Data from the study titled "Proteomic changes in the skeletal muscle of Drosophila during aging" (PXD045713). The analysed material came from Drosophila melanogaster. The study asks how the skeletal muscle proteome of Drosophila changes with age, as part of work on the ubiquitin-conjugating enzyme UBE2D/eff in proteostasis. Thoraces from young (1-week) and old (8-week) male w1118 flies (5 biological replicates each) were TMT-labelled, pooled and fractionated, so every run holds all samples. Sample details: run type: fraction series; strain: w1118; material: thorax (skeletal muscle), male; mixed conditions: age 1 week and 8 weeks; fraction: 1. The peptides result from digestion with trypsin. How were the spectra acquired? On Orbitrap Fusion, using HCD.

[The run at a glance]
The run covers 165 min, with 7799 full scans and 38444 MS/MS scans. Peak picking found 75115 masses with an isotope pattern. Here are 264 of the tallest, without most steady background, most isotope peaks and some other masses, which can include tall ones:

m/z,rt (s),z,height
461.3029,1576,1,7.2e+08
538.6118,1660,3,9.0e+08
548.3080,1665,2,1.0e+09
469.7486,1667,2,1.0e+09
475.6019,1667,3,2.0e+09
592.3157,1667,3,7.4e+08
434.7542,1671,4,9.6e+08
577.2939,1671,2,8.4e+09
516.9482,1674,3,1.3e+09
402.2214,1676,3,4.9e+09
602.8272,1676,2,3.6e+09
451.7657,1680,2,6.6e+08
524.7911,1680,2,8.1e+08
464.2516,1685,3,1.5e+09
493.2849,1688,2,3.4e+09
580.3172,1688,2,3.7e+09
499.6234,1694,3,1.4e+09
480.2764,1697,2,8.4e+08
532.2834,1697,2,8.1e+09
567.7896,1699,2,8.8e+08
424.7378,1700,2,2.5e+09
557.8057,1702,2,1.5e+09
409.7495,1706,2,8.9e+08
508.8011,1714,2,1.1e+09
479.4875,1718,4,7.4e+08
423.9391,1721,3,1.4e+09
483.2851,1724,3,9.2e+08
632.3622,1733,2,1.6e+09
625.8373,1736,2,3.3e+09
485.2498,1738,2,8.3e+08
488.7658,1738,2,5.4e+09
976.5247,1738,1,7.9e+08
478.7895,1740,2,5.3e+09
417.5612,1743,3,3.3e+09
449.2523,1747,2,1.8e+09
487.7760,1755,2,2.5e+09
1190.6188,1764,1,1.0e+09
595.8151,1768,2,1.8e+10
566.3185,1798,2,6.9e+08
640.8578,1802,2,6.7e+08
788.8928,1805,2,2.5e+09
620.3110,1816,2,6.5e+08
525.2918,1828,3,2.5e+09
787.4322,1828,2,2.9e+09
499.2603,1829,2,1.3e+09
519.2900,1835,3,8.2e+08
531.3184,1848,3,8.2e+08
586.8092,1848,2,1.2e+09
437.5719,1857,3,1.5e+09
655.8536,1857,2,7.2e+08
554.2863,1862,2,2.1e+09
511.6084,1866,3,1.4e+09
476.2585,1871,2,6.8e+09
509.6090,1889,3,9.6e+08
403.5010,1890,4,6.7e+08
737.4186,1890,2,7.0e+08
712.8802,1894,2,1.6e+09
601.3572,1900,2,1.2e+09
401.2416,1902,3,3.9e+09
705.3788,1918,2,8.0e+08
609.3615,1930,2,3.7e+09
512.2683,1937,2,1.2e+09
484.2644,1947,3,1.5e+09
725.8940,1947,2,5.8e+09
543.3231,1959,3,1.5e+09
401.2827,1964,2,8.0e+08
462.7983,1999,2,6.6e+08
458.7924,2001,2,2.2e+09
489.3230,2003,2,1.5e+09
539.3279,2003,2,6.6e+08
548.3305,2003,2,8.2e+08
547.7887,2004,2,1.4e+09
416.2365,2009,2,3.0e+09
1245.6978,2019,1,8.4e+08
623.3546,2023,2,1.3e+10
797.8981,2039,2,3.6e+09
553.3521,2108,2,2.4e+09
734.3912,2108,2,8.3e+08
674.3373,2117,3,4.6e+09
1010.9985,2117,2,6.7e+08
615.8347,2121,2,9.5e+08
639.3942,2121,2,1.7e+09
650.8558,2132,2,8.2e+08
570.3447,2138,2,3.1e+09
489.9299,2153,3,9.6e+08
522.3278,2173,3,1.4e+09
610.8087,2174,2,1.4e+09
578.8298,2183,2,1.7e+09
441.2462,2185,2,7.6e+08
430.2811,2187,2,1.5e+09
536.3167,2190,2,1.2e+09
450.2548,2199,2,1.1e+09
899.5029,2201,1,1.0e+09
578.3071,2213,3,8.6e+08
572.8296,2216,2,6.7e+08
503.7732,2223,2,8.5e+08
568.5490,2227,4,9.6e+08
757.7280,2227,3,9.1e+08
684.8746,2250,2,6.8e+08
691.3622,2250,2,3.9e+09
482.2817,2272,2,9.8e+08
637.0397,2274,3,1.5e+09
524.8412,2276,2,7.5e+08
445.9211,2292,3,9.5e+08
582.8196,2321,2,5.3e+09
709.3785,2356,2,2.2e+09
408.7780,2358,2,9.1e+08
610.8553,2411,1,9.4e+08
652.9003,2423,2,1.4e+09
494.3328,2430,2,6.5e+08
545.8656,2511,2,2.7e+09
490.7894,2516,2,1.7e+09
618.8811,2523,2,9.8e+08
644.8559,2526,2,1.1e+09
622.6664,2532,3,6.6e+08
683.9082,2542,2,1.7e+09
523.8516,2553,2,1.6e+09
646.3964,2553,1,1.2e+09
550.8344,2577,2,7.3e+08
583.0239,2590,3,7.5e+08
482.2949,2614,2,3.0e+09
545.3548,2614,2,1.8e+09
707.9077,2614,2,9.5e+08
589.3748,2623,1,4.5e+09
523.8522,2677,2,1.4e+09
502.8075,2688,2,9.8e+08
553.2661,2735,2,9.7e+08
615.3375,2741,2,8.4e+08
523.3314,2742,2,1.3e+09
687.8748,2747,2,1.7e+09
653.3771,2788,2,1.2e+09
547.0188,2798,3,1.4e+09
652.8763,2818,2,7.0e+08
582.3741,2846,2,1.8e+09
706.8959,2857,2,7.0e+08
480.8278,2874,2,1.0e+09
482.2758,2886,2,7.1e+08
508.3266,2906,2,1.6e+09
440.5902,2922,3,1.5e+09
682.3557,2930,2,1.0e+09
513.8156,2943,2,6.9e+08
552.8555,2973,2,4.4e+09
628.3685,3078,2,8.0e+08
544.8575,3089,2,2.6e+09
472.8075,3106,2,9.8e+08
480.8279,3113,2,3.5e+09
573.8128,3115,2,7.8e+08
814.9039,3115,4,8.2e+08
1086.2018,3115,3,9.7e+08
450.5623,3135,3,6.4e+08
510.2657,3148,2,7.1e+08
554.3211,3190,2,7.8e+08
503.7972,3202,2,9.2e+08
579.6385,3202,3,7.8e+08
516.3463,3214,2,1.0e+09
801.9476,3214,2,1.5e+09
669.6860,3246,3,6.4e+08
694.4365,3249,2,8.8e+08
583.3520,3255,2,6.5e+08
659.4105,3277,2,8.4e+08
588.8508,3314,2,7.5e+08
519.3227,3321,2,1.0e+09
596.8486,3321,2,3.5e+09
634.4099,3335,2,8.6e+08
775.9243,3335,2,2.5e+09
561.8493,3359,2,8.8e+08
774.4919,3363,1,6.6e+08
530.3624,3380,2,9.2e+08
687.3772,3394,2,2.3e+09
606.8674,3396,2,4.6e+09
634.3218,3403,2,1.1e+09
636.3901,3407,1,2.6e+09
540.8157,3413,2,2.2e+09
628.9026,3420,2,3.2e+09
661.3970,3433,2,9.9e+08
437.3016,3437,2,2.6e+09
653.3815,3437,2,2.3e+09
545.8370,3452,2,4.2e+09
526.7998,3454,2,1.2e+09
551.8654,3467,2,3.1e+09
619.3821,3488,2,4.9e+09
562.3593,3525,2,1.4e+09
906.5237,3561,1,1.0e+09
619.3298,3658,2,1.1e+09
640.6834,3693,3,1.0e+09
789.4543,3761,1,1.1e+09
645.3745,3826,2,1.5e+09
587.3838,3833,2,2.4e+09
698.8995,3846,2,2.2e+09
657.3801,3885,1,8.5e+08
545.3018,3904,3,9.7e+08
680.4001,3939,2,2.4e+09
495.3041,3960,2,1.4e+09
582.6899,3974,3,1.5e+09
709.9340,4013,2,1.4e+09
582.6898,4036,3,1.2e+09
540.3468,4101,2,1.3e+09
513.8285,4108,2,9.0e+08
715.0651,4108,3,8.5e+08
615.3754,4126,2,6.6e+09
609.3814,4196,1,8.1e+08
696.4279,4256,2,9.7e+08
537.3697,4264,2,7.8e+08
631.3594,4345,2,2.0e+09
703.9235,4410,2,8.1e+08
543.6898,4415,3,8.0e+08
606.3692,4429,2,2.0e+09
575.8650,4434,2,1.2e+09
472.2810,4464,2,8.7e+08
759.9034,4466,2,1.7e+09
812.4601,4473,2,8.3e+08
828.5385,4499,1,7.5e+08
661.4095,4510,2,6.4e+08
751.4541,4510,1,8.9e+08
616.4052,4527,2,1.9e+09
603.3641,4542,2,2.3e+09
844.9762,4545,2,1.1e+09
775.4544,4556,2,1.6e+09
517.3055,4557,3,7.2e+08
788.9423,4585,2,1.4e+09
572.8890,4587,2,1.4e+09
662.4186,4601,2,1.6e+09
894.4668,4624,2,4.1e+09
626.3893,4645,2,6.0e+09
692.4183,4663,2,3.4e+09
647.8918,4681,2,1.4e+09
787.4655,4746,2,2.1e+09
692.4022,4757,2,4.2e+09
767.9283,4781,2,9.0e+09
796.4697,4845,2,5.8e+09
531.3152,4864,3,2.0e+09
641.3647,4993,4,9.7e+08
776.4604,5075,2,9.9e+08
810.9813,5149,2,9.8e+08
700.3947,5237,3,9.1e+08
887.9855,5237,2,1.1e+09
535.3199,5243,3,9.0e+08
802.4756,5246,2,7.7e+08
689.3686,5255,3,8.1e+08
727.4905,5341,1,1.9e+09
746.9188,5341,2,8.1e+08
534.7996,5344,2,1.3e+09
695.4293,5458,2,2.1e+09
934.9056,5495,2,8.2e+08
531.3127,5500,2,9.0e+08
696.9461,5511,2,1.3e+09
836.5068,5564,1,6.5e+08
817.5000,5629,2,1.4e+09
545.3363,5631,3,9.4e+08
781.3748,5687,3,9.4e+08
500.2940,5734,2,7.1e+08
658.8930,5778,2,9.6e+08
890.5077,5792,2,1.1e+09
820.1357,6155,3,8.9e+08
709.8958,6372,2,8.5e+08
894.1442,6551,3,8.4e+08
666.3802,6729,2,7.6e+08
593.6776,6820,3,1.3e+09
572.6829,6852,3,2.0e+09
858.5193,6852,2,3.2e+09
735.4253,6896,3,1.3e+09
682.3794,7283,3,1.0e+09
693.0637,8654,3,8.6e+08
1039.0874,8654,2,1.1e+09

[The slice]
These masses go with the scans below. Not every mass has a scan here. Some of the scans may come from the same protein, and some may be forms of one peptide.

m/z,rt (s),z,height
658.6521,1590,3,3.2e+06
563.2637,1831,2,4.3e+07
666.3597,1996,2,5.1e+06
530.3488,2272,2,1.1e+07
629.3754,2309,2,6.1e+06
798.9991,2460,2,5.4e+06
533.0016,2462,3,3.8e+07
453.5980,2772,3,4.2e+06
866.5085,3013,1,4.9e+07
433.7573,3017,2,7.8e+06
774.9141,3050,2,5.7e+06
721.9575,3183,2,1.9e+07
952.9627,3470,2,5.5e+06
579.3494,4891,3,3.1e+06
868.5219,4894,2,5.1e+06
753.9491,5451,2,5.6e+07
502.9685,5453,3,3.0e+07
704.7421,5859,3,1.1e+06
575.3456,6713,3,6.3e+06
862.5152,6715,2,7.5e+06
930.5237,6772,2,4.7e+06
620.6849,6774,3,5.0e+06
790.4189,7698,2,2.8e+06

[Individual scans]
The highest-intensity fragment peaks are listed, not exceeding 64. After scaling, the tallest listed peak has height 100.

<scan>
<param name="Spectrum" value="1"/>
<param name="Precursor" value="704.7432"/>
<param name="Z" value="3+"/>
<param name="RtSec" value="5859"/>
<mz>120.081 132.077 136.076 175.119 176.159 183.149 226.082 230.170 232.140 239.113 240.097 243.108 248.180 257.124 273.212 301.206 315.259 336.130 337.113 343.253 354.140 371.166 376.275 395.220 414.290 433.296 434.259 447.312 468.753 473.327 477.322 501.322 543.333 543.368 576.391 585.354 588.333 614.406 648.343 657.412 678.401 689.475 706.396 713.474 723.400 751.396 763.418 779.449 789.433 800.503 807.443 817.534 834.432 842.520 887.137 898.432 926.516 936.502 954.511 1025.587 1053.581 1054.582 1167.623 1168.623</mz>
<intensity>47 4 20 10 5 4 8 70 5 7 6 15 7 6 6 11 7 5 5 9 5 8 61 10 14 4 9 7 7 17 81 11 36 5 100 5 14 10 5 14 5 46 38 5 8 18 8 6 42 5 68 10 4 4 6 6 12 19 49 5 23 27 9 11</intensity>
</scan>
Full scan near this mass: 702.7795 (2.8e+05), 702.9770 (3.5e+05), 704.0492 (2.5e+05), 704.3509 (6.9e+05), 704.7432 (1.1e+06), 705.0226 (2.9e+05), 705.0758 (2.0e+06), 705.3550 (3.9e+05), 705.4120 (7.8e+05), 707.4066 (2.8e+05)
Match: (+229.16)-ALEYTFVNQQIVTK(+229.16)
Certainty: 99%
Other contenders: none in contention
Source protein: Mitogen-activated protein kinase kinase kinase 7 (Tak1, Q9V3Q6)
Explained peaks: Imm-F at 120.081, Imm-Y at 136.076, tag ion at 230.170, internal-NQ at 243.108, internal-QQ at 257.124, a1 at 273.212, b1 at 301.206, internal-NQQ at 371.166, y1 at 376.275, b2 at 414.290, y2 at 477.322, b3 at 543.333, y3 at 576.391, a4 at 678.401, y4 at 689.475, b4 at 706.396, a5 at 779.449, b5-H2O at 789.433, y5-NH3 at 800.503, b5 at 807.443, y5 at 817.534, a6 at 926.516, b6-H2O at 936.502, b6 at 954.511, a7 at 1025.587, b7 at 1053.581, b7 isotope at 1054.582, b8 at 1167.623, b8 isotope at 1168.623

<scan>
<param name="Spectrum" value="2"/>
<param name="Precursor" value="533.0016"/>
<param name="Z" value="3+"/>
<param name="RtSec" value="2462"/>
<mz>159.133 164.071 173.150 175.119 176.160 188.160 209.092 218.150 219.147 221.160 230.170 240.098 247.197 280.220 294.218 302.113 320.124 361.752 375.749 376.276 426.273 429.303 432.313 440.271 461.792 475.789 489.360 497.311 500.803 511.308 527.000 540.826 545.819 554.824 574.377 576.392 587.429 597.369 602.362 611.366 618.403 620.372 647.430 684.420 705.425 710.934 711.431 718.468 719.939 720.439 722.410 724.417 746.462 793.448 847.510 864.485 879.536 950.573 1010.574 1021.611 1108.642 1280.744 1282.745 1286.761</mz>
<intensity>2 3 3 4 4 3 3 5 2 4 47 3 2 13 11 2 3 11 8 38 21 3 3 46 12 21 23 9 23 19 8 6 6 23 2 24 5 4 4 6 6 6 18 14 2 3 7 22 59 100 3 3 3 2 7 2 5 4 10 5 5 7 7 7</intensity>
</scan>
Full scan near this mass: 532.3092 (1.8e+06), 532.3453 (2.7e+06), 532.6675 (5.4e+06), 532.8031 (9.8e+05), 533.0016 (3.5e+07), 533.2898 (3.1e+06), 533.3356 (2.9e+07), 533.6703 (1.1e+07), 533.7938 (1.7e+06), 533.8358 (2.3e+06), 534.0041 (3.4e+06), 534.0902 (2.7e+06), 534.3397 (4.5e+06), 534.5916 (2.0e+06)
Match: (+229.16)-K(+229.16)YEAASLK(+229.16)
Certainty: 99%
Other contenders: none in contention
Source protein: Iron-sulfur clusters transporter ABCB7, mitochondrial (ABCB7, Q9W0C5)
Explained peaks: tag ion at 230.170, b1 2+ at 294.218, b2 2+ at 375.749, y1 at 376.276, b3 2+ at 440.271, b4 2+ at 475.789, y2 at 489.360, b5 2+ at 511.308, precursor-H2O 3+ at 527.000, b6-H2O 2+ at 545.819, b6 2+ at 554.824, y3 at 576.392, b1 at 587.429, b7-H2O 2+ at 602.362, b7 2+ at 611.366, y4 at 647.430, y5 at 718.468, y6 at 847.510, b3 at 879.536, b4 at 950.573, y7 at 1010.574, b5 at 1021.611, b6 at 1108.642

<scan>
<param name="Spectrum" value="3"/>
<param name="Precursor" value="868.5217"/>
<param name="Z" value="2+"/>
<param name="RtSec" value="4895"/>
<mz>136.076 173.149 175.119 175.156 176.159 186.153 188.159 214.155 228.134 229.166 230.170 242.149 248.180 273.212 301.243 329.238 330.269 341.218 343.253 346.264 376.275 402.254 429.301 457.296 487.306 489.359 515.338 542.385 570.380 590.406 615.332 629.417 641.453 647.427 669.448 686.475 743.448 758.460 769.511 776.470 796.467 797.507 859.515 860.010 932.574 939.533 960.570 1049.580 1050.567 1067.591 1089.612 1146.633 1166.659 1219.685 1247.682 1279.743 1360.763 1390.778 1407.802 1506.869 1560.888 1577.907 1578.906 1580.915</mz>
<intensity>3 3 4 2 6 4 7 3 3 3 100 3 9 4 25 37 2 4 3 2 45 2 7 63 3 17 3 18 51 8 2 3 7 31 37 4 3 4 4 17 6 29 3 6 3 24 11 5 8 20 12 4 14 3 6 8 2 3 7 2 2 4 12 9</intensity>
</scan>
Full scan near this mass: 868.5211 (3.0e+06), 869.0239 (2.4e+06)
Match: (+229.16)-VQLVQYEGTLK(+229.16)
Certainty: 99%
Other contenders: none in contention
Source protein: FAD synthase (Flad1, Q9VYI5)
Explained peaks: Imm-Y at 136.076, internal-QL-CO at 214.155, internal-VQ at 228.134, tag ion at 230.170, internal-QL at 242.149, a1 at 301.243, b1 at 329.238, internal-QLV at 341.218, y1 at 376.275, a2 at 429.301, b2 at 457.296, y2 at 489.359, a3 at 542.385, b3 at 570.380, y3 at 590.406, y4-H2O at 629.417, a4 at 641.453, y4 at 647.427, b4 at 669.448, y5-H2O at 758.460, a5 at 769.511, y5 at 776.470, b5 at 797.507, precursor-H2O 2+ at 859.515, precursor-NH3 2+ at 860.010, a6 at 932.574, y6 at 939.533, b6 at 960.570, y7-H2O at 1049.580, y7-NH3 at 1050.567, y7 at 1067.591, b7 at 1089.612, b8 at 1146.633, y8 at 1166.659, a9 at 1219.685, b9 at 1247.682, y9 at 1279.743, b10 at 1360.763, y10-NH3 at 1390.778, y10 at 1407.802

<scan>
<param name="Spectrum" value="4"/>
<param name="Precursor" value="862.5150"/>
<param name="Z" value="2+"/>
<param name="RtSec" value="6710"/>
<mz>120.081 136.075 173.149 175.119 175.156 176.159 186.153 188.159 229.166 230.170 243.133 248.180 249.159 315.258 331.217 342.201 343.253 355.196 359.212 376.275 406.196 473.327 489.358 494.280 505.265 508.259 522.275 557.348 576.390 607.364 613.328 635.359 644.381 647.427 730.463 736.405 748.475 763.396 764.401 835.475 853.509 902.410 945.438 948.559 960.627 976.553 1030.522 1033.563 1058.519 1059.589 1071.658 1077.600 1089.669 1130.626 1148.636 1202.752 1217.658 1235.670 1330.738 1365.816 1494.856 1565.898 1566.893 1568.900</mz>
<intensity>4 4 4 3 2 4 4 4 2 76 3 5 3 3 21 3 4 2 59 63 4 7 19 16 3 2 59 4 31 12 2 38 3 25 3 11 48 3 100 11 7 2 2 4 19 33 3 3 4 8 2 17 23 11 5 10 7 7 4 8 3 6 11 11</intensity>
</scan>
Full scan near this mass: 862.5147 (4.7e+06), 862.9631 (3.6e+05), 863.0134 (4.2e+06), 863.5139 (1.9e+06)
Match: (+229.16)-EYIEVITASIK(+229.16)
Certainty: 99%
Other contenders: none in contention
Source protein: FI14118p (HSPC300, Q8MLQ0)
Explained peaks: Imm-Y at 136.075, tag ion at 230.170, internal-IE at 243.133, a1 at 331.217, internal-IEV at 342.201, b1 at 359.212, y1 at 376.275, internal-YIE at 406.196, y2 at 489.358, a2 at 494.280, internal-YIEV at 505.265, b2 at 522.275, y3 at 576.390, a3 at 607.364, b3 at 635.359, y4 at 647.427, y5-H2O at 730.463, a4 at 736.405, y5 at 748.475, b4 at 764.401, precursor-H2O 2+ at 853.509, a6 at 948.559, y7 at 960.627, b6 at 976.553, b7-H2O at 1059.589, y8-H2O at 1071.658, b7 at 1077.600, y8 at 1089.669, b8-H2O at 1130.626, b8 at 1148.636, y9 at 1202.752, b9-H2O at 1217.658, b9 at 1235.670, b10-H2O at 1330.738, y10 at 1365.816

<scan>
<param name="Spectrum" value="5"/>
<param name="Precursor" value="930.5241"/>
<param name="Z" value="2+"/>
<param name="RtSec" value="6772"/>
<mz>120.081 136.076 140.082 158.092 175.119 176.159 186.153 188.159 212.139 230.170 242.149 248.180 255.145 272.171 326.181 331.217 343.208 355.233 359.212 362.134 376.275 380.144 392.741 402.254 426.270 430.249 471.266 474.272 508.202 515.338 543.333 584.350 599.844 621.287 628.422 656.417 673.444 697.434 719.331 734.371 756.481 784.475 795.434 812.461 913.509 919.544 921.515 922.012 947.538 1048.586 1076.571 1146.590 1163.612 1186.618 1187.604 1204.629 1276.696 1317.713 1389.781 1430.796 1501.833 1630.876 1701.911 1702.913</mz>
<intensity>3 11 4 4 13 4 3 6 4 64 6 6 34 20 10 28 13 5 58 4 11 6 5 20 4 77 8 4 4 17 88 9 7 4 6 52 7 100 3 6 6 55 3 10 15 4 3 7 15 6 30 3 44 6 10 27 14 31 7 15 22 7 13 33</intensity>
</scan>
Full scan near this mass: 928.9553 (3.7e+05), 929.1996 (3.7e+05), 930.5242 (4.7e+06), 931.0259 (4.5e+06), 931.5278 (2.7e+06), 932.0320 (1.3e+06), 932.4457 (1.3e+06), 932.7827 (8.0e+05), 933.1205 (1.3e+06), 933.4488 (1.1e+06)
Match: (+229.16)-EALLQYTDLLQAPR
Certainty: 99%
Other contenders: none in contention
Source protein: Protein MON2 homolog (mon2, Q9VLT1)
Explained peaks: Imm-Y at 136.076, y1-NH3 at 158.092, y1 at 175.119, tag ion at 230.170, internal-LQ at 242.149, y2-NH3 at 255.145, y2 at 272.171, y3-NH3 at 326.181, a1 at 331.217, y3 at 343.208, internal-LLQ at 355.233, b1 at 359.212, internal-YTD-H2O at 362.134, internal-YTD at 380.144, a2 at 402.254, internal-ALLQ at 426.270, b2 at 430.249, y4 at 471.266, internal-QYTD at 508.202, a3 at 515.338, b3 at 543.333, y5 at 584.350, a4 at 628.422, b4 at 656.417, y6 at 697.434, a5 at 756.481, b5 at 784.475, y7-NH3 at 795.434, y7 at 812.461, y8 at 913.509, a6 at 919.544, precursor-H2O 2+ at 921.515, precursor-NH3 2+ at 922.012, b6 at 947.538, b7 at 1048.586, y9 at 1076.571, b8-NH3 at 1146.590, b8 at 1163.612, y10-H2O at 1186.618, y10-NH3 at 1187.604, y10 at 1204.629, b9 at 1276.696, y11 at 1317.713, b10 at 1389.781, y12 at 1430.796, y13 at 1501.833

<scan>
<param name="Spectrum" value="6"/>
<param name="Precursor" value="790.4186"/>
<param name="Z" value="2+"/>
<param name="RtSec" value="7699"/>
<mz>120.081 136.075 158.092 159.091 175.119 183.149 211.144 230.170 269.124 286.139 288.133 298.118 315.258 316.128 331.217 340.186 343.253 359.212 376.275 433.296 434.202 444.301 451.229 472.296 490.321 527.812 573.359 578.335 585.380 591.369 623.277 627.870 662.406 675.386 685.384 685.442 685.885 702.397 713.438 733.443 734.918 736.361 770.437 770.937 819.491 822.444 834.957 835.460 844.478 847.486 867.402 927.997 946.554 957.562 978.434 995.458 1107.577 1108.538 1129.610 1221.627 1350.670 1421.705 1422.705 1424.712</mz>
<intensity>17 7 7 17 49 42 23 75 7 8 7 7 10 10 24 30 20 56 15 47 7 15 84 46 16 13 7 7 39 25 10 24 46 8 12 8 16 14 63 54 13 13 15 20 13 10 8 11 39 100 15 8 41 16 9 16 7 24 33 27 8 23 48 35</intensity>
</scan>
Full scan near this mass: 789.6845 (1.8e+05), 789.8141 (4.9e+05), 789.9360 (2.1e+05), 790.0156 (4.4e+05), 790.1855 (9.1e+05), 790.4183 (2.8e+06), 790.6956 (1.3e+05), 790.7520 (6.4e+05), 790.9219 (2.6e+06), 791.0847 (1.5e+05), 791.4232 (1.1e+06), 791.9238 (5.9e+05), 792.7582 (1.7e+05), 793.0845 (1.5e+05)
Match: (+229.16)-ELLQMLGDFER
Certainty: 99%
Other contenders: none in contention
Source protein: Protein MON2 homolog (mon2, Q9VLT1)
Explained peaks: Imm-F at 120.081, y1-NH3 at 158.092, y1 at 175.119, tag ion at 230.170, internal-LGD at 286.139, a1 at 331.217, b1 at 359.212, y7 2+ at 434.202, a2 at 444.301, y3 at 451.229, b2 at 472.296, b3 at 585.380, y5 at 623.277, a4 at 685.442, b4 at 713.438, y6 at 736.361, b5 at 844.478, y7 at 867.402, b6 at 957.562, y8-NH3 at 978.434, y8 at 995.458, y9 at 1108.538, b8 at 1129.610, y10 at 1221.627

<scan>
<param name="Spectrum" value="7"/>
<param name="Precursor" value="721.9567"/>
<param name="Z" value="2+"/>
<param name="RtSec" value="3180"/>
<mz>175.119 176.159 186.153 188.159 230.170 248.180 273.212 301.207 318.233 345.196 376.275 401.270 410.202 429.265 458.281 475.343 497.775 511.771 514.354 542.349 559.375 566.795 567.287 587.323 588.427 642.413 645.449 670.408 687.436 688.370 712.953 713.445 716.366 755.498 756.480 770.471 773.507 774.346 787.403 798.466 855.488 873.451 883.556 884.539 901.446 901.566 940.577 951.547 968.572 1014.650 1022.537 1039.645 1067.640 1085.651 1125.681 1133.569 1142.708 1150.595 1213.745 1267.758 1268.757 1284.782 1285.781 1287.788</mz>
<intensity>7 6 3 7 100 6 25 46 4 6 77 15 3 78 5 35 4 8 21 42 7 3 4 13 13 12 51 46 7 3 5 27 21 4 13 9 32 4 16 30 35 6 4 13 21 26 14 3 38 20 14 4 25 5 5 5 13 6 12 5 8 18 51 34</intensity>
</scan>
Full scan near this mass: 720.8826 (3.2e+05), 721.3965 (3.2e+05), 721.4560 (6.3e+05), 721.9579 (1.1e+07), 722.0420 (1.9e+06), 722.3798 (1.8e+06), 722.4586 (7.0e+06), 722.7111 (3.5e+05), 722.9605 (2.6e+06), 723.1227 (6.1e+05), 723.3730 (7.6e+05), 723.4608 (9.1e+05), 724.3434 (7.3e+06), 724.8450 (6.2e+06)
Match: (+229.16)-AQLQQGLVK(+229.16)
Certainty: 99%
Other contenders: none in contention
Source protein: Clathrin heavy chain (Chc, P29742)
Explained peaks: tag ion at 230.170, a1 at 273.212, b1 at 301.207, y1 at 376.275, a2 at 401.270, b2 at 429.265, y2 at 475.343, a3 at 514.354, b3 at 542.349, y3 at 588.427, a4 at 642.413, y4 at 645.449, b4 at 670.408, precursor-H2O 2+ at 712.953, precursor-NH3 2+ at 713.445, y5-NH3 at 756.480, a5 at 770.471, y5 at 773.507, b5 at 798.466, b6 at 855.488, y6-NH3 at 884.539, y6 at 901.566, a7 at 940.577, b7-NH3 at 951.547, b7 at 968.572, y7 at 1014.650, a8 at 1039.645, b8 at 1067.640, y8-NH3 at 1125.681, y8 at 1142.708

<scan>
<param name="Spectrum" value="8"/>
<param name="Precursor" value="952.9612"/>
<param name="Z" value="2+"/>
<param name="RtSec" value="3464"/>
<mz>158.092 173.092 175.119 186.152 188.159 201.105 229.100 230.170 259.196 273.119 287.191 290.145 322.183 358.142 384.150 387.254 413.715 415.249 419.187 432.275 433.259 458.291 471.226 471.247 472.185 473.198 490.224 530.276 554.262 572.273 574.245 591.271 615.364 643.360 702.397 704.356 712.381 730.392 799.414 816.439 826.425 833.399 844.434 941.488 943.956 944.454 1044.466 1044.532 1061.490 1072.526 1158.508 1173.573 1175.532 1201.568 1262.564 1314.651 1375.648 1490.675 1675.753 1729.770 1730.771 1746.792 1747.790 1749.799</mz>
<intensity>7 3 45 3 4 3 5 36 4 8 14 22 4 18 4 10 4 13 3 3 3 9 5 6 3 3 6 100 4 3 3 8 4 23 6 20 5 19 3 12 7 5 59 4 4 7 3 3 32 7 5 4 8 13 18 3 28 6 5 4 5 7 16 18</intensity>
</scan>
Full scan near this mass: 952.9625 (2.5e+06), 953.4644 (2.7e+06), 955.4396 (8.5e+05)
Match: (+229.16)-GQDISNPMELTAEDR
Certainty: 99%
Other contenders: none in contention
Source protein: FAD synthase (Flad1, Q9VYI5)
Explained peaks: y1-NH3 at 158.092, internal-TA at 173.092, y1 at 175.119, internal-PM-CO at 201.105, internal-PM at 229.100, tag ion at 230.170, a1 at 259.196, y2-NH3 at 273.119, b1 at 287.191, y2 at 290.145, internal-PME at 358.142, a2 at 387.254, b2 at 415.249, y3 at 419.187, internal-PMEL at 471.226, internal-NPME at 472.185, y4-NH3 at 473.198, y4 at 490.224, b3 at 530.276, internal-PMELT at 572.273, y5-NH3 at 574.245, y5 at 591.271, a4 at 615.364, b4 at 643.360, a5 at 702.397, y6 at 704.356, b5-H2O at 712.381, b5 at 730.392, a6 at 816.439, b6-H2O at 826.425, y7 at 833.399, b6 at 844.434, b7 at 941.488, precursor-H2O 2+ at 943.956, precursor-NH3 2+ at 944.454, y9-NH3 at 1044.466, a8 at 1044.532, y9 at 1061.490, b8 at 1072.526, y10-NH3 at 1158.508, a9 at 1173.573, y10 at 1175.532, b9 at 1201.568, y11 at 1262.564, b10 at 1314.651, y12 at 1375.648, y13 at 1490.675

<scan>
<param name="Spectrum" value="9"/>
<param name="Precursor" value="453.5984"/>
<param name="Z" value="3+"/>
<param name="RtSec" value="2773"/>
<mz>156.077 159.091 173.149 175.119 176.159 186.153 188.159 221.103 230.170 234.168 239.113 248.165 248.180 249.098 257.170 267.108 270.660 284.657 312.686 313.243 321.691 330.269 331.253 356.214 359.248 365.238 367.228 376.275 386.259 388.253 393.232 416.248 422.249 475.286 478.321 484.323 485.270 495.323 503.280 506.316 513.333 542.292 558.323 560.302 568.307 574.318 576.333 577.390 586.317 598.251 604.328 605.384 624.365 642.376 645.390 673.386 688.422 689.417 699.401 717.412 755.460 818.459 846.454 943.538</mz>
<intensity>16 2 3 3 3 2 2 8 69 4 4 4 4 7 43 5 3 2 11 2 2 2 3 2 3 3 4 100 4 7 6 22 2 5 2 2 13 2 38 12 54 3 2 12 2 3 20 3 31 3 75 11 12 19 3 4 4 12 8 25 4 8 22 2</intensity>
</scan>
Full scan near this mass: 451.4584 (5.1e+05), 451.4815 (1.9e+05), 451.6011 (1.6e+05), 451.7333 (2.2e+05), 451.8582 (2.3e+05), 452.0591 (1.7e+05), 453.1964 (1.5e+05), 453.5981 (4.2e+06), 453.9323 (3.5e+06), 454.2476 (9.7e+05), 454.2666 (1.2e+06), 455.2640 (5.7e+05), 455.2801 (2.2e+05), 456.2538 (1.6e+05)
Match: (+229.16)-WSTLEHK(+229.16)
Certainty: 99%
Other contenders: none in contention
Source protein: DNA topoisomerase 1 (Top1, P30189)
Explained peaks: Imm-W at 159.091, tag ion at 230.170, internal-EH-CO at 239.113, internal-EH-H2O at 249.098, y2 2+ at 257.170, internal-EH at 267.108, y3-H2O 2+ at 312.686, y3 2+ at 321.691, y1-NH3 at 359.248, y1 at 376.275, a1 at 388.253, b1 at 416.248, a2 at 475.286, b2-H2O at 485.270, y2-H2O at 495.323, b2 at 503.280, y2 at 513.333, a3 at 576.333, b3-H2O at 586.317, b3 at 604.328, y3-H2O at 624.365, y3 at 642.376, a4 at 689.417, b4-H2O at 699.401, b4 at 717.412, y4 at 755.460, a5 at 818.459, b5 at 846.454, y6 at 943.538

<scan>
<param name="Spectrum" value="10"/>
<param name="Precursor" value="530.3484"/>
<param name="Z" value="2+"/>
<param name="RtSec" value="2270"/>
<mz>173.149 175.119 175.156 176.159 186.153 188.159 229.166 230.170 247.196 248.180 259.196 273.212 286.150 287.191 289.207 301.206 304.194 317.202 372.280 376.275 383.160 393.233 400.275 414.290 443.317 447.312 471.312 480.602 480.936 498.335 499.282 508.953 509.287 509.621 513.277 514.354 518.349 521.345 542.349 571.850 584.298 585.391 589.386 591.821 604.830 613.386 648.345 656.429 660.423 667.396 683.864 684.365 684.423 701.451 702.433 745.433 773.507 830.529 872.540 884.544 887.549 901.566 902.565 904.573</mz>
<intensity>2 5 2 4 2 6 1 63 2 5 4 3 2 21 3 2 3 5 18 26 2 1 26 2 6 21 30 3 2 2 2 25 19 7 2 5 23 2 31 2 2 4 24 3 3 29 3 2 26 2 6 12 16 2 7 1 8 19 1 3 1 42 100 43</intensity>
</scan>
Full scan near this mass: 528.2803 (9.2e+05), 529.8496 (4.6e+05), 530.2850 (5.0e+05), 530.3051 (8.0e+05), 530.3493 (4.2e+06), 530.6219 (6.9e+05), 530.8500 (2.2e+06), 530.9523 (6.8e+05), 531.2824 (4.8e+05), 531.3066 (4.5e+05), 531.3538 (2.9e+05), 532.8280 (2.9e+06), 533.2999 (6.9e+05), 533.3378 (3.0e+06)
Match: (+229.16)-VAAAAAK(+229.16)
Certainty: 70%
Other contenders: none in contention
Source protein: Protein bric-a-brac 2 (bab2, Q9W0K4), if the peptide is right
Explained peaks: tag ion at 230.170, a2 at 372.280, y1 at 376.275, b2 at 400.275, a3 at 443.317, y2 at 447.312, b3 at 471.312, a4 at 514.354, y3 at 518.349, precursor-H2O 2+ at 521.345, b4 at 542.349, a5 at 585.391, y4 at 589.386, b5 at 613.386, a6 at 656.429, y5 at 660.423, b6 at 684.423

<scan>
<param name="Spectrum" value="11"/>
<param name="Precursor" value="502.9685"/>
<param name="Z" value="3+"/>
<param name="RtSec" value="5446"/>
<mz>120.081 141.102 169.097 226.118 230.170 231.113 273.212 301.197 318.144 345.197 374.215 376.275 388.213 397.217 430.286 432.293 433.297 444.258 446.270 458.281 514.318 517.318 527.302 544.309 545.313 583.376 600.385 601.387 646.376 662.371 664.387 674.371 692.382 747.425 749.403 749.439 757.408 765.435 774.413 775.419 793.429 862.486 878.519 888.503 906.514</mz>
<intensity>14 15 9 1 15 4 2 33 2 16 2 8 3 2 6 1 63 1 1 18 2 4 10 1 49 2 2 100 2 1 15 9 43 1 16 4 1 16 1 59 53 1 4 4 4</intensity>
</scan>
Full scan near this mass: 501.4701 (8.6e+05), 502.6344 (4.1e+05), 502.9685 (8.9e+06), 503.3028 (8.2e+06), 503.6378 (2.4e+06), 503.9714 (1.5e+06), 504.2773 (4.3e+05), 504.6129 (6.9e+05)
Match: (+229.16)-DLSFTIPAGK(+229.16)
Certainty: 99%
Other contenders: none in contention
Source protein: Iron-sulfur clusters transporter ABCB7, mitochondrial (ABCB7, Q9W0C5)
Explained peaks: Imm-F at 120.081, internal-PA-CO at 141.102, internal-PA at 169.097, internal-PAG at 226.118, tag ion at 230.170, y4 2+ at 301.197, b1 at 345.197, y1 at 376.275, a2 at 430.286, y2 at 433.297, b2 at 458.281, a3 at 517.318, b3-H2O at 527.302, b3 at 545.313, y4-H2O at 583.376, y4 at 601.387, a4 at 664.387, b4-H2O at 674.371, b4 at 692.382, a5 at 765.435, b5-H2O at 775.419, b5 at 793.429, a6 at 878.519, b6-H2O at 888.503, b6 at 906.514

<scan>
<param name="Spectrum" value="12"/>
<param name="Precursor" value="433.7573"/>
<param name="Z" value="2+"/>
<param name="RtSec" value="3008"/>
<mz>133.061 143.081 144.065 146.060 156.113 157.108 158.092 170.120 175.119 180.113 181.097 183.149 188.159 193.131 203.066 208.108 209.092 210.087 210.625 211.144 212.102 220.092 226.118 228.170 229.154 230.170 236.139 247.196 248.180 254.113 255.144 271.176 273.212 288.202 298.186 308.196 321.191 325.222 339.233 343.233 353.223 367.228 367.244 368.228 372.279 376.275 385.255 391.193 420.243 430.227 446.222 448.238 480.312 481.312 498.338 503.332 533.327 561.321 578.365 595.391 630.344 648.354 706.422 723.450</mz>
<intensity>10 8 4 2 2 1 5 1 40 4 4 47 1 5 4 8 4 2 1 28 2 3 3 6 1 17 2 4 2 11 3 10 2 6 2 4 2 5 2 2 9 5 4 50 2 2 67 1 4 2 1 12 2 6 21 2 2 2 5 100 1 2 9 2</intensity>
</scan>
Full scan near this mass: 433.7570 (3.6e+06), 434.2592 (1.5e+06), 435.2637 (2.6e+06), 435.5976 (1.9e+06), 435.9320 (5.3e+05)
Match: (+42.01)-TQPLPIR
Certainty: 99%
Other contenders: none in contention
Source protein: Clathrin heavy chain (Chc, P29742)
Explained peaks: b1 at 144.065, y1-H2O at 157.108, y1-NH3 at 158.092, y1 at 175.119, internal-PL-CO at 183.149, internal-PL at 211.144, internal-QP at 226.118, b2-H2O at 254.113, y2-NH3 at 271.176, y2 at 288.202, internal-PLP at 308.196, y3-H2O at 367.244, y3-NH3 at 368.228, y3 at 385.255, y4-NH3 at 481.312, y4 at 498.338, y5-NH3 at 578.365, y5 at 595.391, y6-NH3 at 706.422, y6 at 723.450

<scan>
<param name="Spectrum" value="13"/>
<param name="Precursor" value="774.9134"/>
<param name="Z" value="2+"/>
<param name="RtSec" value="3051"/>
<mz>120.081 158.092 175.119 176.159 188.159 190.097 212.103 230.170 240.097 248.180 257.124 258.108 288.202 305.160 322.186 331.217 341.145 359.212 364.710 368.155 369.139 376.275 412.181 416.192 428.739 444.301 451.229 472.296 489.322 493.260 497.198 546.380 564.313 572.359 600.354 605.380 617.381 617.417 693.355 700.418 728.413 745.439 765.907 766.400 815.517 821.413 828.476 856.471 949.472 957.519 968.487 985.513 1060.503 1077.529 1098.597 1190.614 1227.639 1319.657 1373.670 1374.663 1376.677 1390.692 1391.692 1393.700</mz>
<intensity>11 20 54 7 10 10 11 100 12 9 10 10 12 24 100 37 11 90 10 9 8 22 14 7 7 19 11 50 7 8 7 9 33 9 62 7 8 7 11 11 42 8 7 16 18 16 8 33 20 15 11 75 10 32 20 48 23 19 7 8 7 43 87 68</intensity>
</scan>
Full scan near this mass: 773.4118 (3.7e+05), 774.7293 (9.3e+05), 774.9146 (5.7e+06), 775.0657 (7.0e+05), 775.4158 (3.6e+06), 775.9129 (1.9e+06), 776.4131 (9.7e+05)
Match: (+229.16)-EIQQQEIEFR
Certainty: 99%
Other contenders: none in contention
Source protein: Protein FAM50 homolog (CG12259, Q9VAY7)
Explained peaks: Imm-F at 120.081, y1-NH3 at 158.092, y1 at 175.119, tag ion at 230.170, internal-QE-H2O at 240.097, internal-QQ at 257.124, internal-QE at 258.108, y2-NH3 at 305.160, y2 at 322.186, a1 at 331.217, b1 at 359.212, a2 at 444.301, y3 at 451.229, b2 at 472.296, y4 at 564.313, a3 at 572.359, b3 at 600.354, y5 at 693.355, a4 at 700.418, b4 at 728.413, precursor-H2O 2+ at 765.907, precursor-NH3 2+ at 766.400, y6 at 821.413, a5 at 828.476, b5 at 856.471, y7 at 949.472, a6 at 957.519, b6-NH3 at 968.487, b6 at 985.513, y8-NH3 at 1060.503, y8 at 1077.529, b7 at 1098.597, y9 at 1190.614, b8 at 1227.639

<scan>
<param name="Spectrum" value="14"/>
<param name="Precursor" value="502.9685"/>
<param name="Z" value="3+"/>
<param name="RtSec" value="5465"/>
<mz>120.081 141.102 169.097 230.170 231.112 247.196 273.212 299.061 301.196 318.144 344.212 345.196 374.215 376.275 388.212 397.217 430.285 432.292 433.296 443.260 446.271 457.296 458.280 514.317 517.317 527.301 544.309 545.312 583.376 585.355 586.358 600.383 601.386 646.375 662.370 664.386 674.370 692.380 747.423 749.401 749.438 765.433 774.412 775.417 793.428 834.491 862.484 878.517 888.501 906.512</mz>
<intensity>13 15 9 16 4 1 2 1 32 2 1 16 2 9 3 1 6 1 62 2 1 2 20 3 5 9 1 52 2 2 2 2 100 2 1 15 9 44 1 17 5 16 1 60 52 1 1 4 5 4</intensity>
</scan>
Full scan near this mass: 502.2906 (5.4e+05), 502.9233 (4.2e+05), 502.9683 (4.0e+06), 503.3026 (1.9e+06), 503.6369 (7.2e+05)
The same precursor as scan 11 and at about the same time. Shared peaks include that scan's b3, b4, b5, b6, y1, y2, y4 and y4 2+.
Match: (+229.16)-DLSFTIPAGK(+229.16)
Certainty: 99%
Other contenders: none in contention
Source protein: Iron-sulfur clusters transporter ABCB7, mitochondrial (ABCB7, Q9W0C5)
Explained peaks: Imm-F at 120.081, internal-PA-CO at 141.102, internal-PA at 169.097, tag ion at 230.170, y4 2+ at 301.196, b1 at 345.196, y1 at 376.275, a2 at 430.285, y2 at 433.296, b2 at 458.280, a3 at 517.317, b3-H2O at 527.301, b3 at 545.312, y4-H2O at 583.376, y4 at 601.386, a4 at 664.386, b4-H2O at 674.370, b4 at 692.380, a5 at 765.433, b5-H2O at 775.417, b5 at 793.428, a6 at 878.517, b6-H2O at 888.501, b6 at 906.512

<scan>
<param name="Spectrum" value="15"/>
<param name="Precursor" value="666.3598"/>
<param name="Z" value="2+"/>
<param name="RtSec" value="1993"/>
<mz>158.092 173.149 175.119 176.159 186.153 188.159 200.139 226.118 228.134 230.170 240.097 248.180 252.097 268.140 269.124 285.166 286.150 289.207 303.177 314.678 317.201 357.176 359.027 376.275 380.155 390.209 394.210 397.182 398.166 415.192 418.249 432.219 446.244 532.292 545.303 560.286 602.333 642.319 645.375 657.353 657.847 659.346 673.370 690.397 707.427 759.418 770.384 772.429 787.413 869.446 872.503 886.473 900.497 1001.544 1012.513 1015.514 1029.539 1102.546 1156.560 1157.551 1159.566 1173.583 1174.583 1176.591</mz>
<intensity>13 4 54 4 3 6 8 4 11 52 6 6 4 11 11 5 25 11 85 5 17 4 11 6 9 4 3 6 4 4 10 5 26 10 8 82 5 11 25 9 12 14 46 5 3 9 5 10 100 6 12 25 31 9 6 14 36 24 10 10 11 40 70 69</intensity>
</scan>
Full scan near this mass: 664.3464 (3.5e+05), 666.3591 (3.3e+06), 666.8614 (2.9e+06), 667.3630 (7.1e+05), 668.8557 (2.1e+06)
Match: (+229.16)-SENINLEQR
Certainty: 99%
Other contenders: none in contention
Source protein: Nuclear pore complex protein Nup154 (Nup154, Q9V463)
Explained peaks: y1-NH3 at 158.092, y1 at 175.119, internal-NI-CO at 200.139, internal-NI at 228.134, tag ion at 230.170, y2-H2O at 285.166, y2-NH3 at 286.150, a1 at 289.207, y2 at 303.177, b1 at 317.201, internal-ENI at 357.176, y3-NH3 at 415.192, a2 at 418.249, y3 at 432.219, b2 at 446.244, a3 at 532.292, y4 at 545.303, b3 at 560.286, y5-NH3 at 642.319, a4 at 645.375, precursor-H2O 2+ at 657.353, precursor-NH3 2+ at 657.847, y5 at 659.346, b4 at 673.370, a5 at 759.418, b5-NH3 at 770.384, y6 at 772.429, b5 at 787.413, y7-NH3 at 869.446, a6 at 872.503, y7 at 886.473, b6 at 900.497, a7 at 1001.544, b7-NH3 at 1012.513, y8 at 1015.514, b7 at 1029.539

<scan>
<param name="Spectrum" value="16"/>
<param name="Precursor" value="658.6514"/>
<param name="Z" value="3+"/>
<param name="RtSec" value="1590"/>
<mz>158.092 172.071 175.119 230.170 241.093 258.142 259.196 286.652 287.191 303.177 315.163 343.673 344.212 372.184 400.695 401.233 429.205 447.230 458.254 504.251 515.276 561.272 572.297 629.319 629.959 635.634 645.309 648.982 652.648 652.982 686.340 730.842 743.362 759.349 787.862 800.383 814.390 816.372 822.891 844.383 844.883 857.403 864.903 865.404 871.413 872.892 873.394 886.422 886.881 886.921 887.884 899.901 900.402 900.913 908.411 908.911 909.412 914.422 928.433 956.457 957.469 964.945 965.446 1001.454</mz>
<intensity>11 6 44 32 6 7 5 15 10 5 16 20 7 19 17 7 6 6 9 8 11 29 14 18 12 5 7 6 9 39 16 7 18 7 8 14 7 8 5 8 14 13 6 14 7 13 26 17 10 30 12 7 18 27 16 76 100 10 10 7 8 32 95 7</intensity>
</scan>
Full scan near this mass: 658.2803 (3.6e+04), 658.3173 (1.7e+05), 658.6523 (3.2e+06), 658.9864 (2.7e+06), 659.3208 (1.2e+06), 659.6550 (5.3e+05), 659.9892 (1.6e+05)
Match: (+229.16)-NGNGNAADDVNDLATQR
Certainty: 80%
Other contenders: none in contention
Source protein: Histone-lysine N-methyltransferase, H3 lysine-79 specific (gpp, Q8INR6), if the peptide is right
Explained peaks: y1-NH3 at 158.092, y1 at 175.119, tag ion at 230.170, y2 at 303.177, y6-NH3 2+ at 343.673, b1 at 344.212, y7-NH3 2+ at 400.695, b2 at 401.233, b3 at 515.276, b4 at 572.297, precursor-H2O 3+ at 652.648, precursor-NH3 3+ at 652.982, b5 at 686.340, y7-NH3 at 800.383

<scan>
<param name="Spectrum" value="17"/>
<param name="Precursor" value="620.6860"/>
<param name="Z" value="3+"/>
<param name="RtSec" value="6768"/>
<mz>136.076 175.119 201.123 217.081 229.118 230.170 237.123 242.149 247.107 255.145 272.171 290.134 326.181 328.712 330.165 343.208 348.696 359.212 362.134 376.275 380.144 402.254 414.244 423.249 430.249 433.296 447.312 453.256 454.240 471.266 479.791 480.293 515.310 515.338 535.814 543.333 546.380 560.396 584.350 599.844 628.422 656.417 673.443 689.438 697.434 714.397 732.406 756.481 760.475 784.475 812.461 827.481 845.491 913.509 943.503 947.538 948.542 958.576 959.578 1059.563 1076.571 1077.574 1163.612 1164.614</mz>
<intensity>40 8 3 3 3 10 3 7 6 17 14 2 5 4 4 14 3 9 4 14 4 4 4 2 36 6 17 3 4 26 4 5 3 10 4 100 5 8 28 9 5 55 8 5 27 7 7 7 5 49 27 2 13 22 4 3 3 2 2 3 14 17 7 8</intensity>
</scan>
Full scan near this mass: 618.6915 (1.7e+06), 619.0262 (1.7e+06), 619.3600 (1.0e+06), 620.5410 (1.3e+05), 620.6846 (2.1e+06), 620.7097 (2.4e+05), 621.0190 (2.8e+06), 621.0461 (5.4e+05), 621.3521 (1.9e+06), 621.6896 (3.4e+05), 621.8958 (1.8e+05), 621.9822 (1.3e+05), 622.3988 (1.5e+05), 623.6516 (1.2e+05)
The same neutral mass as scan 5, in a different charge state and at about the same time. Recurring here: that scan's y2, y3, y4, y5, y6, y7, y8 and y9.
Match: (+229.16)-EALLQYTDLLQAPR
Certainty: 99%
Other contenders: none in contention
Source protein: Protein MON2 homolog (mon2, Q9VLT1)
Explained peaks: Imm-Y at 136.076, y1 at 175.119, internal-DL-CO at 201.123, internal-TD at 217.081, internal-DL at 229.118, tag ion at 230.170, internal-LQ at 242.149, y2-NH3 at 255.145, y2 at 272.171, y3-NH3 at 326.181, internal-TDL at 330.165, y3 at 343.208, b1 at 359.212, internal-YTD-H2O at 362.134, internal-YTD at 380.144, a2 at 402.254, b2 at 430.249, y4-H2O at 453.256, y4-NH3 at 454.240, y4 at 471.266, a3 at 515.338, b3 at 543.333, y5 at 584.350, a4 at 628.422, b4 at 656.417, y6 at 697.434, a5 at 756.481, b5 at 784.475, y7 at 812.461, y8 at 913.509, b6 at 947.538, b6 isotope at 948.542, y9 at 1076.571, y9 isotope at 1077.574, b8 at 1163.612, b8 isotope at 1164.614

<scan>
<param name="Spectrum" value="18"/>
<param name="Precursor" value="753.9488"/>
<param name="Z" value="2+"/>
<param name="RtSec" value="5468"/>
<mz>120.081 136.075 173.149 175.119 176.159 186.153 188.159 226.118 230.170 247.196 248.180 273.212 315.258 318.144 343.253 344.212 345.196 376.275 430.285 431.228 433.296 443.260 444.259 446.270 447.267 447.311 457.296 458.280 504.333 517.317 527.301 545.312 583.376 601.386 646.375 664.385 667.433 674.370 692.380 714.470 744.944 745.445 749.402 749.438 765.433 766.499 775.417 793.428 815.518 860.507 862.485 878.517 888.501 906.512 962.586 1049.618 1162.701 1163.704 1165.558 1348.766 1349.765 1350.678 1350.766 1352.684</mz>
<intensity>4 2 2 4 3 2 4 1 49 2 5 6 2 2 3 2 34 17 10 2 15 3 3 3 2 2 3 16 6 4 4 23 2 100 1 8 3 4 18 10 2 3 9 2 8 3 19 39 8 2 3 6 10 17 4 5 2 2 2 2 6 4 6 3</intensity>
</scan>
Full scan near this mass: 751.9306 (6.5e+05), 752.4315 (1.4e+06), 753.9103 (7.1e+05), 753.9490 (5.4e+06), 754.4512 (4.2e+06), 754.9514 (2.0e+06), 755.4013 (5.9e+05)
Same neutral mass as scan 11, in a different charge state and at about the same time. Shared peaks include scan 11's b2, b3, b4, b5, b6, y1, y2 and y4.
Match: (+229.16)-DLSFTIPAGK(+229.16)
Certainty: 99%
Other contenders: none in contention
Source protein: Iron-sulfur clusters transporter ABCB7, mitochondrial (ABCB7, Q9W0C5)
Explained peaks: Imm-F at 120.081, internal-PAG at 226.118, tag ion at 230.170, b1 at 345.196, y1 at 376.275, a2 at 430.285, y2 at 433.296, b2 at 458.280, y3 at 504.333, a3 at 517.317, b3-H2O at 527.301, b3 at 545.312, y4-H2O at 583.376, y4 at 601.386, a4 at 664.385, b4-H2O at 674.370, b4 at 692.380, y5 at 714.470, precursor-H2O 2+ at 744.944, precursor-H2O 2+ isotope at 745.445, a5 at 765.433, b5-H2O at 775.417, b5 at 793.428, y6 at 815.518, a6 at 878.517, b6-H2O at 888.501, b6 at 906.512, y7 at 962.586, y8 at 1049.618, y9 at 1162.701, y9 isotope at 1163.704

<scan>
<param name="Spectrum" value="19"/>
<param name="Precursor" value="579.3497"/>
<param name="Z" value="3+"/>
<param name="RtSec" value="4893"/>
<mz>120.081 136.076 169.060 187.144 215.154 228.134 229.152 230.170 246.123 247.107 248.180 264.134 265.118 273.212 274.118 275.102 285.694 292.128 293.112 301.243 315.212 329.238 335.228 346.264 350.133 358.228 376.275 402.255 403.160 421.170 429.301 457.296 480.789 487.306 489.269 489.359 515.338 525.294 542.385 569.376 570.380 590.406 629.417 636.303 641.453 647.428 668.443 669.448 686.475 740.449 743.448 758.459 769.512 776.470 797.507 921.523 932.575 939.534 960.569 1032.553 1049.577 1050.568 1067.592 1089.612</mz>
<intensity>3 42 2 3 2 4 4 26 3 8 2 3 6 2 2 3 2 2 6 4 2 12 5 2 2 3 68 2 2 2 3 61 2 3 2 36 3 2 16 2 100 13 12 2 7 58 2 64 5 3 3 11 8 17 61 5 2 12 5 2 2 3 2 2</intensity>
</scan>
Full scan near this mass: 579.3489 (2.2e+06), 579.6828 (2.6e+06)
The same neutral mass as scan 3, at another charge and at about the same time. The peaks in common include that scan's b7, y1, y2, y3, y4, y5, y6 and y7.
Match: (+229.16)-VQLVQYEGTLK(+229.16)
Certainty: 99%
Other contenders: none in contention
Source protein: FAD synthase (Flad1, Q9VYI5)
Explained peaks: Imm-Y at 136.076, internal-VQ at 228.134, tag ion at 230.170, internal-QY-CO at 264.134, internal-YE-CO at 265.118, internal-YE-H2O at 275.102, internal-QY at 292.128, internal-YE at 293.112, a1 at 301.243, y4-H2O 2+ at 315.212, b1 at 329.238, internal-YEG at 350.133, y1 at 376.275, internal-QYE-H2O at 403.160, internal-QYE at 421.170, a2 at 429.301, b2 at 457.296, y2 at 489.359, y7-H2O 2+ at 525.294, a3 at 542.385, b3 at 570.380, y3 at 590.406, y4-H2O at 629.417, a4 at 641.453, y4 at 647.428, b4 at 669.448, y5-H2O at 758.459, a5 at 769.512, y5 at 776.470, b5 at 797.507, y6-H2O at 921.523, a6 at 932.575, y6 at 939.534, b6 at 960.569, y7-H2O at 1049.577, y7-NH3 at 1050.568, y7 at 1067.592, b7 at 1089.612

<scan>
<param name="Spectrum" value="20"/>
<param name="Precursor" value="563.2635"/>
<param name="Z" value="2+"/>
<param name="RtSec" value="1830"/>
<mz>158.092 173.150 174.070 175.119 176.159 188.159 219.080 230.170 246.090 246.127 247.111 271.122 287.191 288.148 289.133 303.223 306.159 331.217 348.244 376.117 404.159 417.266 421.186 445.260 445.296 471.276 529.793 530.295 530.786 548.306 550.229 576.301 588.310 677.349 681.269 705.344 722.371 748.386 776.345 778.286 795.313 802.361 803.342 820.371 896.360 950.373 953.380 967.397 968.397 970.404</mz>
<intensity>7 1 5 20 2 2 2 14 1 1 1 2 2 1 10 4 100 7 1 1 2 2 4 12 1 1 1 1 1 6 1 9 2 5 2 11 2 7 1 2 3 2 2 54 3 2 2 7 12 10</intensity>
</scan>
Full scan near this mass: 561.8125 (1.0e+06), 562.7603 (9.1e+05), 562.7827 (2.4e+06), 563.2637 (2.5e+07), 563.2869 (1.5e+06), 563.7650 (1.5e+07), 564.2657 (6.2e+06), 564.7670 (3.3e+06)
Match: (+229.16)-TNMEDMR
Certainty: 99%
Other contenders: none in contention
Source protein: Septin-2 (Septin2, P54359)
Explained peaks: y1-NH3 at 158.092, y1 at 175.119, tag ion at 230.170, internal-NM at 246.090, y2-H2O at 288.148, y2-NH3 at 289.133, a1 at 303.223, y2 at 306.159, b1 at 331.217, internal-MED at 376.117, y3-NH3 at 404.159, a2 at 417.266, y3 at 421.186, b2 at 445.260, a3 at 548.306, y4 at 550.229, b3 at 576.301, a4 at 677.349, y5 at 681.269, b4 at 705.344, y6-NH3 at 778.286, y6 at 795.313, b5-H2O at 802.361, b5-NH3 at 803.342, b5 at 820.371

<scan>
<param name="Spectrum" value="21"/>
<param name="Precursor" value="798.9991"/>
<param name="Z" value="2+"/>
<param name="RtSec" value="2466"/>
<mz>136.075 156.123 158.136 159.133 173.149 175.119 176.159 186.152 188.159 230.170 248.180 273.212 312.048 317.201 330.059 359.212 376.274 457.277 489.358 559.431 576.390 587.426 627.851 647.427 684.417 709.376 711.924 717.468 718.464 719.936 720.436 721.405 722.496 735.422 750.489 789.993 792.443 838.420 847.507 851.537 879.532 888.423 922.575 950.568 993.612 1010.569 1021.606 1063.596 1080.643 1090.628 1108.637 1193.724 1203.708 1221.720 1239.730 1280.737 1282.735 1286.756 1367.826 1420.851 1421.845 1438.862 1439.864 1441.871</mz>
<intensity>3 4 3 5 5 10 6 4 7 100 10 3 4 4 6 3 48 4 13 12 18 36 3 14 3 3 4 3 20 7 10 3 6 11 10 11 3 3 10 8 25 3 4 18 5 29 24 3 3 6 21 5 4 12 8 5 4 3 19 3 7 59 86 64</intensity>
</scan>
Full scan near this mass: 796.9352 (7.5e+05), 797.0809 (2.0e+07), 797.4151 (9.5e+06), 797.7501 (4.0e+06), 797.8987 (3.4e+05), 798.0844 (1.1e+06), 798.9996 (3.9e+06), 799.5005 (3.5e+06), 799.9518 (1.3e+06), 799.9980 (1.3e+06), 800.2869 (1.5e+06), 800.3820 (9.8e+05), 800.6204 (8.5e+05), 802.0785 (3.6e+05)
Same neutral mass as scan 2, in a different charge state and at about the same time. The peaks in common include that scan's b6, y1, y2, y3, y4, y5, y6 and y7.
Match: (+229.16)-K(+229.16)YEAASLK(+229.16)
Certainty: 99%
Other contenders: none in contention
Source protein: Iron-sulfur clusters transporter ABCB7, mitochondrial (ABCB7, Q9W0C5)
Explained peaks: Imm-Y at 136.075, tag ion at 230.170, y1 at 376.274, y2 at 489.358, a1 at 559.431, y3 at 576.390, b1 at 587.426, y4 at 647.427, y5 at 718.464, a2 at 722.496, b2 at 750.489, precursor-H2O 2+ at 789.993, y6 at 847.507, a3 at 851.537, b3 at 879.532, a4 at 922.575, b4 at 950.568, a5 at 993.612, y7 at 1010.569, b5 at 1021.606, a6 at 1080.643, b6-H2O at 1090.628, b6 at 1108.637, a7 at 1193.724, b7-H2O at 1203.708, b7 at 1221.720

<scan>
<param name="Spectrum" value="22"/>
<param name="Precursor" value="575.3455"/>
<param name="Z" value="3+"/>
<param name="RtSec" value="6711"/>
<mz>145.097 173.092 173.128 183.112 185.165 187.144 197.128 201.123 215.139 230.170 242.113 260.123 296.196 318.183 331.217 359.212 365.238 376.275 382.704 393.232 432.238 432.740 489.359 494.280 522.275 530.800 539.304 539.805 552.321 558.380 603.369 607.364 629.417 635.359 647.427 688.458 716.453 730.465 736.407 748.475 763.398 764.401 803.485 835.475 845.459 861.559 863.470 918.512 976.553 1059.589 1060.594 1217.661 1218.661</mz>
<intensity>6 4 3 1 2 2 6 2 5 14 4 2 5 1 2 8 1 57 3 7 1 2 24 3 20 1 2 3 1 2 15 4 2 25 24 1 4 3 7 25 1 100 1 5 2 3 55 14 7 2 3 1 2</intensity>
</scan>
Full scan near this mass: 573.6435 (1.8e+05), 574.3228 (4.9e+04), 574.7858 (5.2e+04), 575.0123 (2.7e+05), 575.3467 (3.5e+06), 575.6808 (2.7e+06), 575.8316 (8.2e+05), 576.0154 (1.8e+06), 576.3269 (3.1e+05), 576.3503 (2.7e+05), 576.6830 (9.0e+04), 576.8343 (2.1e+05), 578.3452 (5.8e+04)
Same neutral mass as scan 4, in a different charge state and at about the same time. The peaks in common include scan 4's b2, b3, b4, b6, y1, y2, y4 and y5.
Match: (+229.16)-EYIEVITASIK(+229.16)
Certainty: 99%
Other contenders: none in contention
Source protein: FI14118p (HSPC300, Q8MLQ0)
Explained peaks: internal-TA-CO at 145.097, internal-TA at 173.092, internal-SI-CO at 173.128, internal-SI-H2O at 183.112, internal-IT-CO at 187.144, internal-IT-H2O at 197.128, internal-SI at 201.123, internal-IT at 215.139, tag ion at 230.170, internal-TAS-H2O at 242.113, internal-TAS at 260.123, a1 at 331.217, b1 at 359.212, y1 at 376.275, y2 at 489.359, a2 at 494.280, b2 at 522.275, y3-H2O at 558.380, a3 at 607.364, y4-H2O at 629.417, b3 at 635.359, y4 at 647.427, y5-H2O at 730.465, a4 at 736.407, y5 at 748.475, b4 at 764.401, a5 at 835.475, b5-H2O at 845.459, y6 at 861.559, b5 at 863.470, b6 at 976.553, b7-H2O at 1059.589, b7-H2O isotope at 1060.594, b9-H2O at 1217.661

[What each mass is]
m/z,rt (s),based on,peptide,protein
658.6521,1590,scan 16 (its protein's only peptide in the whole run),(+229.16)-NGNGNAADDVNDLATQR (uncertain),"gpp, if the peptide is right (rests on one peptide)"
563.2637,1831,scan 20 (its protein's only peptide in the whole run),(+229.16)-TNMEDMR,Septin2 (rests on one peptide)
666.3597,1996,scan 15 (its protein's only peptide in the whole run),(+229.16)-SENINLEQR,Nup154 (rests on one peptide)
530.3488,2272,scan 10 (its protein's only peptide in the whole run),(+229.16)-VAAAAAK(+229.16) (uncertain),"bab2, if the peptide is right (rests on one peptide)"
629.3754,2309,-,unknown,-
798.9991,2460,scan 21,(+229.16)-K(+229.16)YEAASLK(+229.16),ABCB7
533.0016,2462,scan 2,(+229.16)-K(+229.16)YEAASLK(+229.16),ABCB7
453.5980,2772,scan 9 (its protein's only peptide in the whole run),(+229.16)-WSTLEHK(+229.16),Top1 (rests on one peptide)
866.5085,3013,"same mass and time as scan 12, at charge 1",(+42.01)-TQPLPIR,Chc
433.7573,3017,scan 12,(+42.01)-TQPLPIR,Chc
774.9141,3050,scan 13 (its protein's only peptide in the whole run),(+229.16)-EIQQQEIEFR,CG12259 (rests on one peptide)
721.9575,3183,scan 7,(+229.16)-AQLQQGLVK(+229.16),Chc
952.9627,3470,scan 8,(+229.16)-GQDISNPMELTAEDR,Flad1
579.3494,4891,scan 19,(+229.16)-VQLVQYEGTLK(+229.16),Flad1
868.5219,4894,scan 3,(+229.16)-VQLVQYEGTLK(+229.16),Flad1
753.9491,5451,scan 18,(+229.16)-DLSFTIPAGK(+229.16),ABCB7
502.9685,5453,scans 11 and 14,(+229.16)-DLSFTIPAGK(+229.16),ABCB7
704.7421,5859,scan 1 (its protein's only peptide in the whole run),(+229.16)-ALEYTFVNQQIVTK(+229.16),Tak1 (rests on one peptide)
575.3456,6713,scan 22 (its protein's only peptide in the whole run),(+229.16)-EYIEVITASIK(+229.16),HSPC300 (rests on one peptide)
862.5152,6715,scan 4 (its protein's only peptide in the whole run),(+229.16)-EYIEVITASIK(+229.16),HSPC300 (rests on one peptide)
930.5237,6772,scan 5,(+229.16)-EALLQYTDLLQAPR,mon2
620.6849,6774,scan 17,(+229.16)-EALLQYTDLLQAPR,mon2
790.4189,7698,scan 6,(+229.16)-ELLQMLGDFER,mon2

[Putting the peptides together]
- Scans 2, 11, 14, 18 and 21: 2 peptides of Iron-sulfur clusters transporter ABCB7, mitochondrial (ABCB7, Q9W0C5). These scans cover residues 375-382 and 503-512 of its 743 residues.
- Scans 3, 8 and 19: 2 peptides of FAD synthase (Flad1, Q9VYI5). These scans cover residues 79-93 and 177-187 of its 322 residues.
- Scans 5, 6 and 17: 2 peptides of Protein MON2 homolog (mon2, Q9VLT1). These scans cover residues 1099-1109 and 1653-1666 of its 1684 residues.
- Scans 7 and 12: 2 peptides of Clathrin heavy chain (Chc, P29742). These scans cover residues 2-8 and 1115-1123 of its 1678 residues.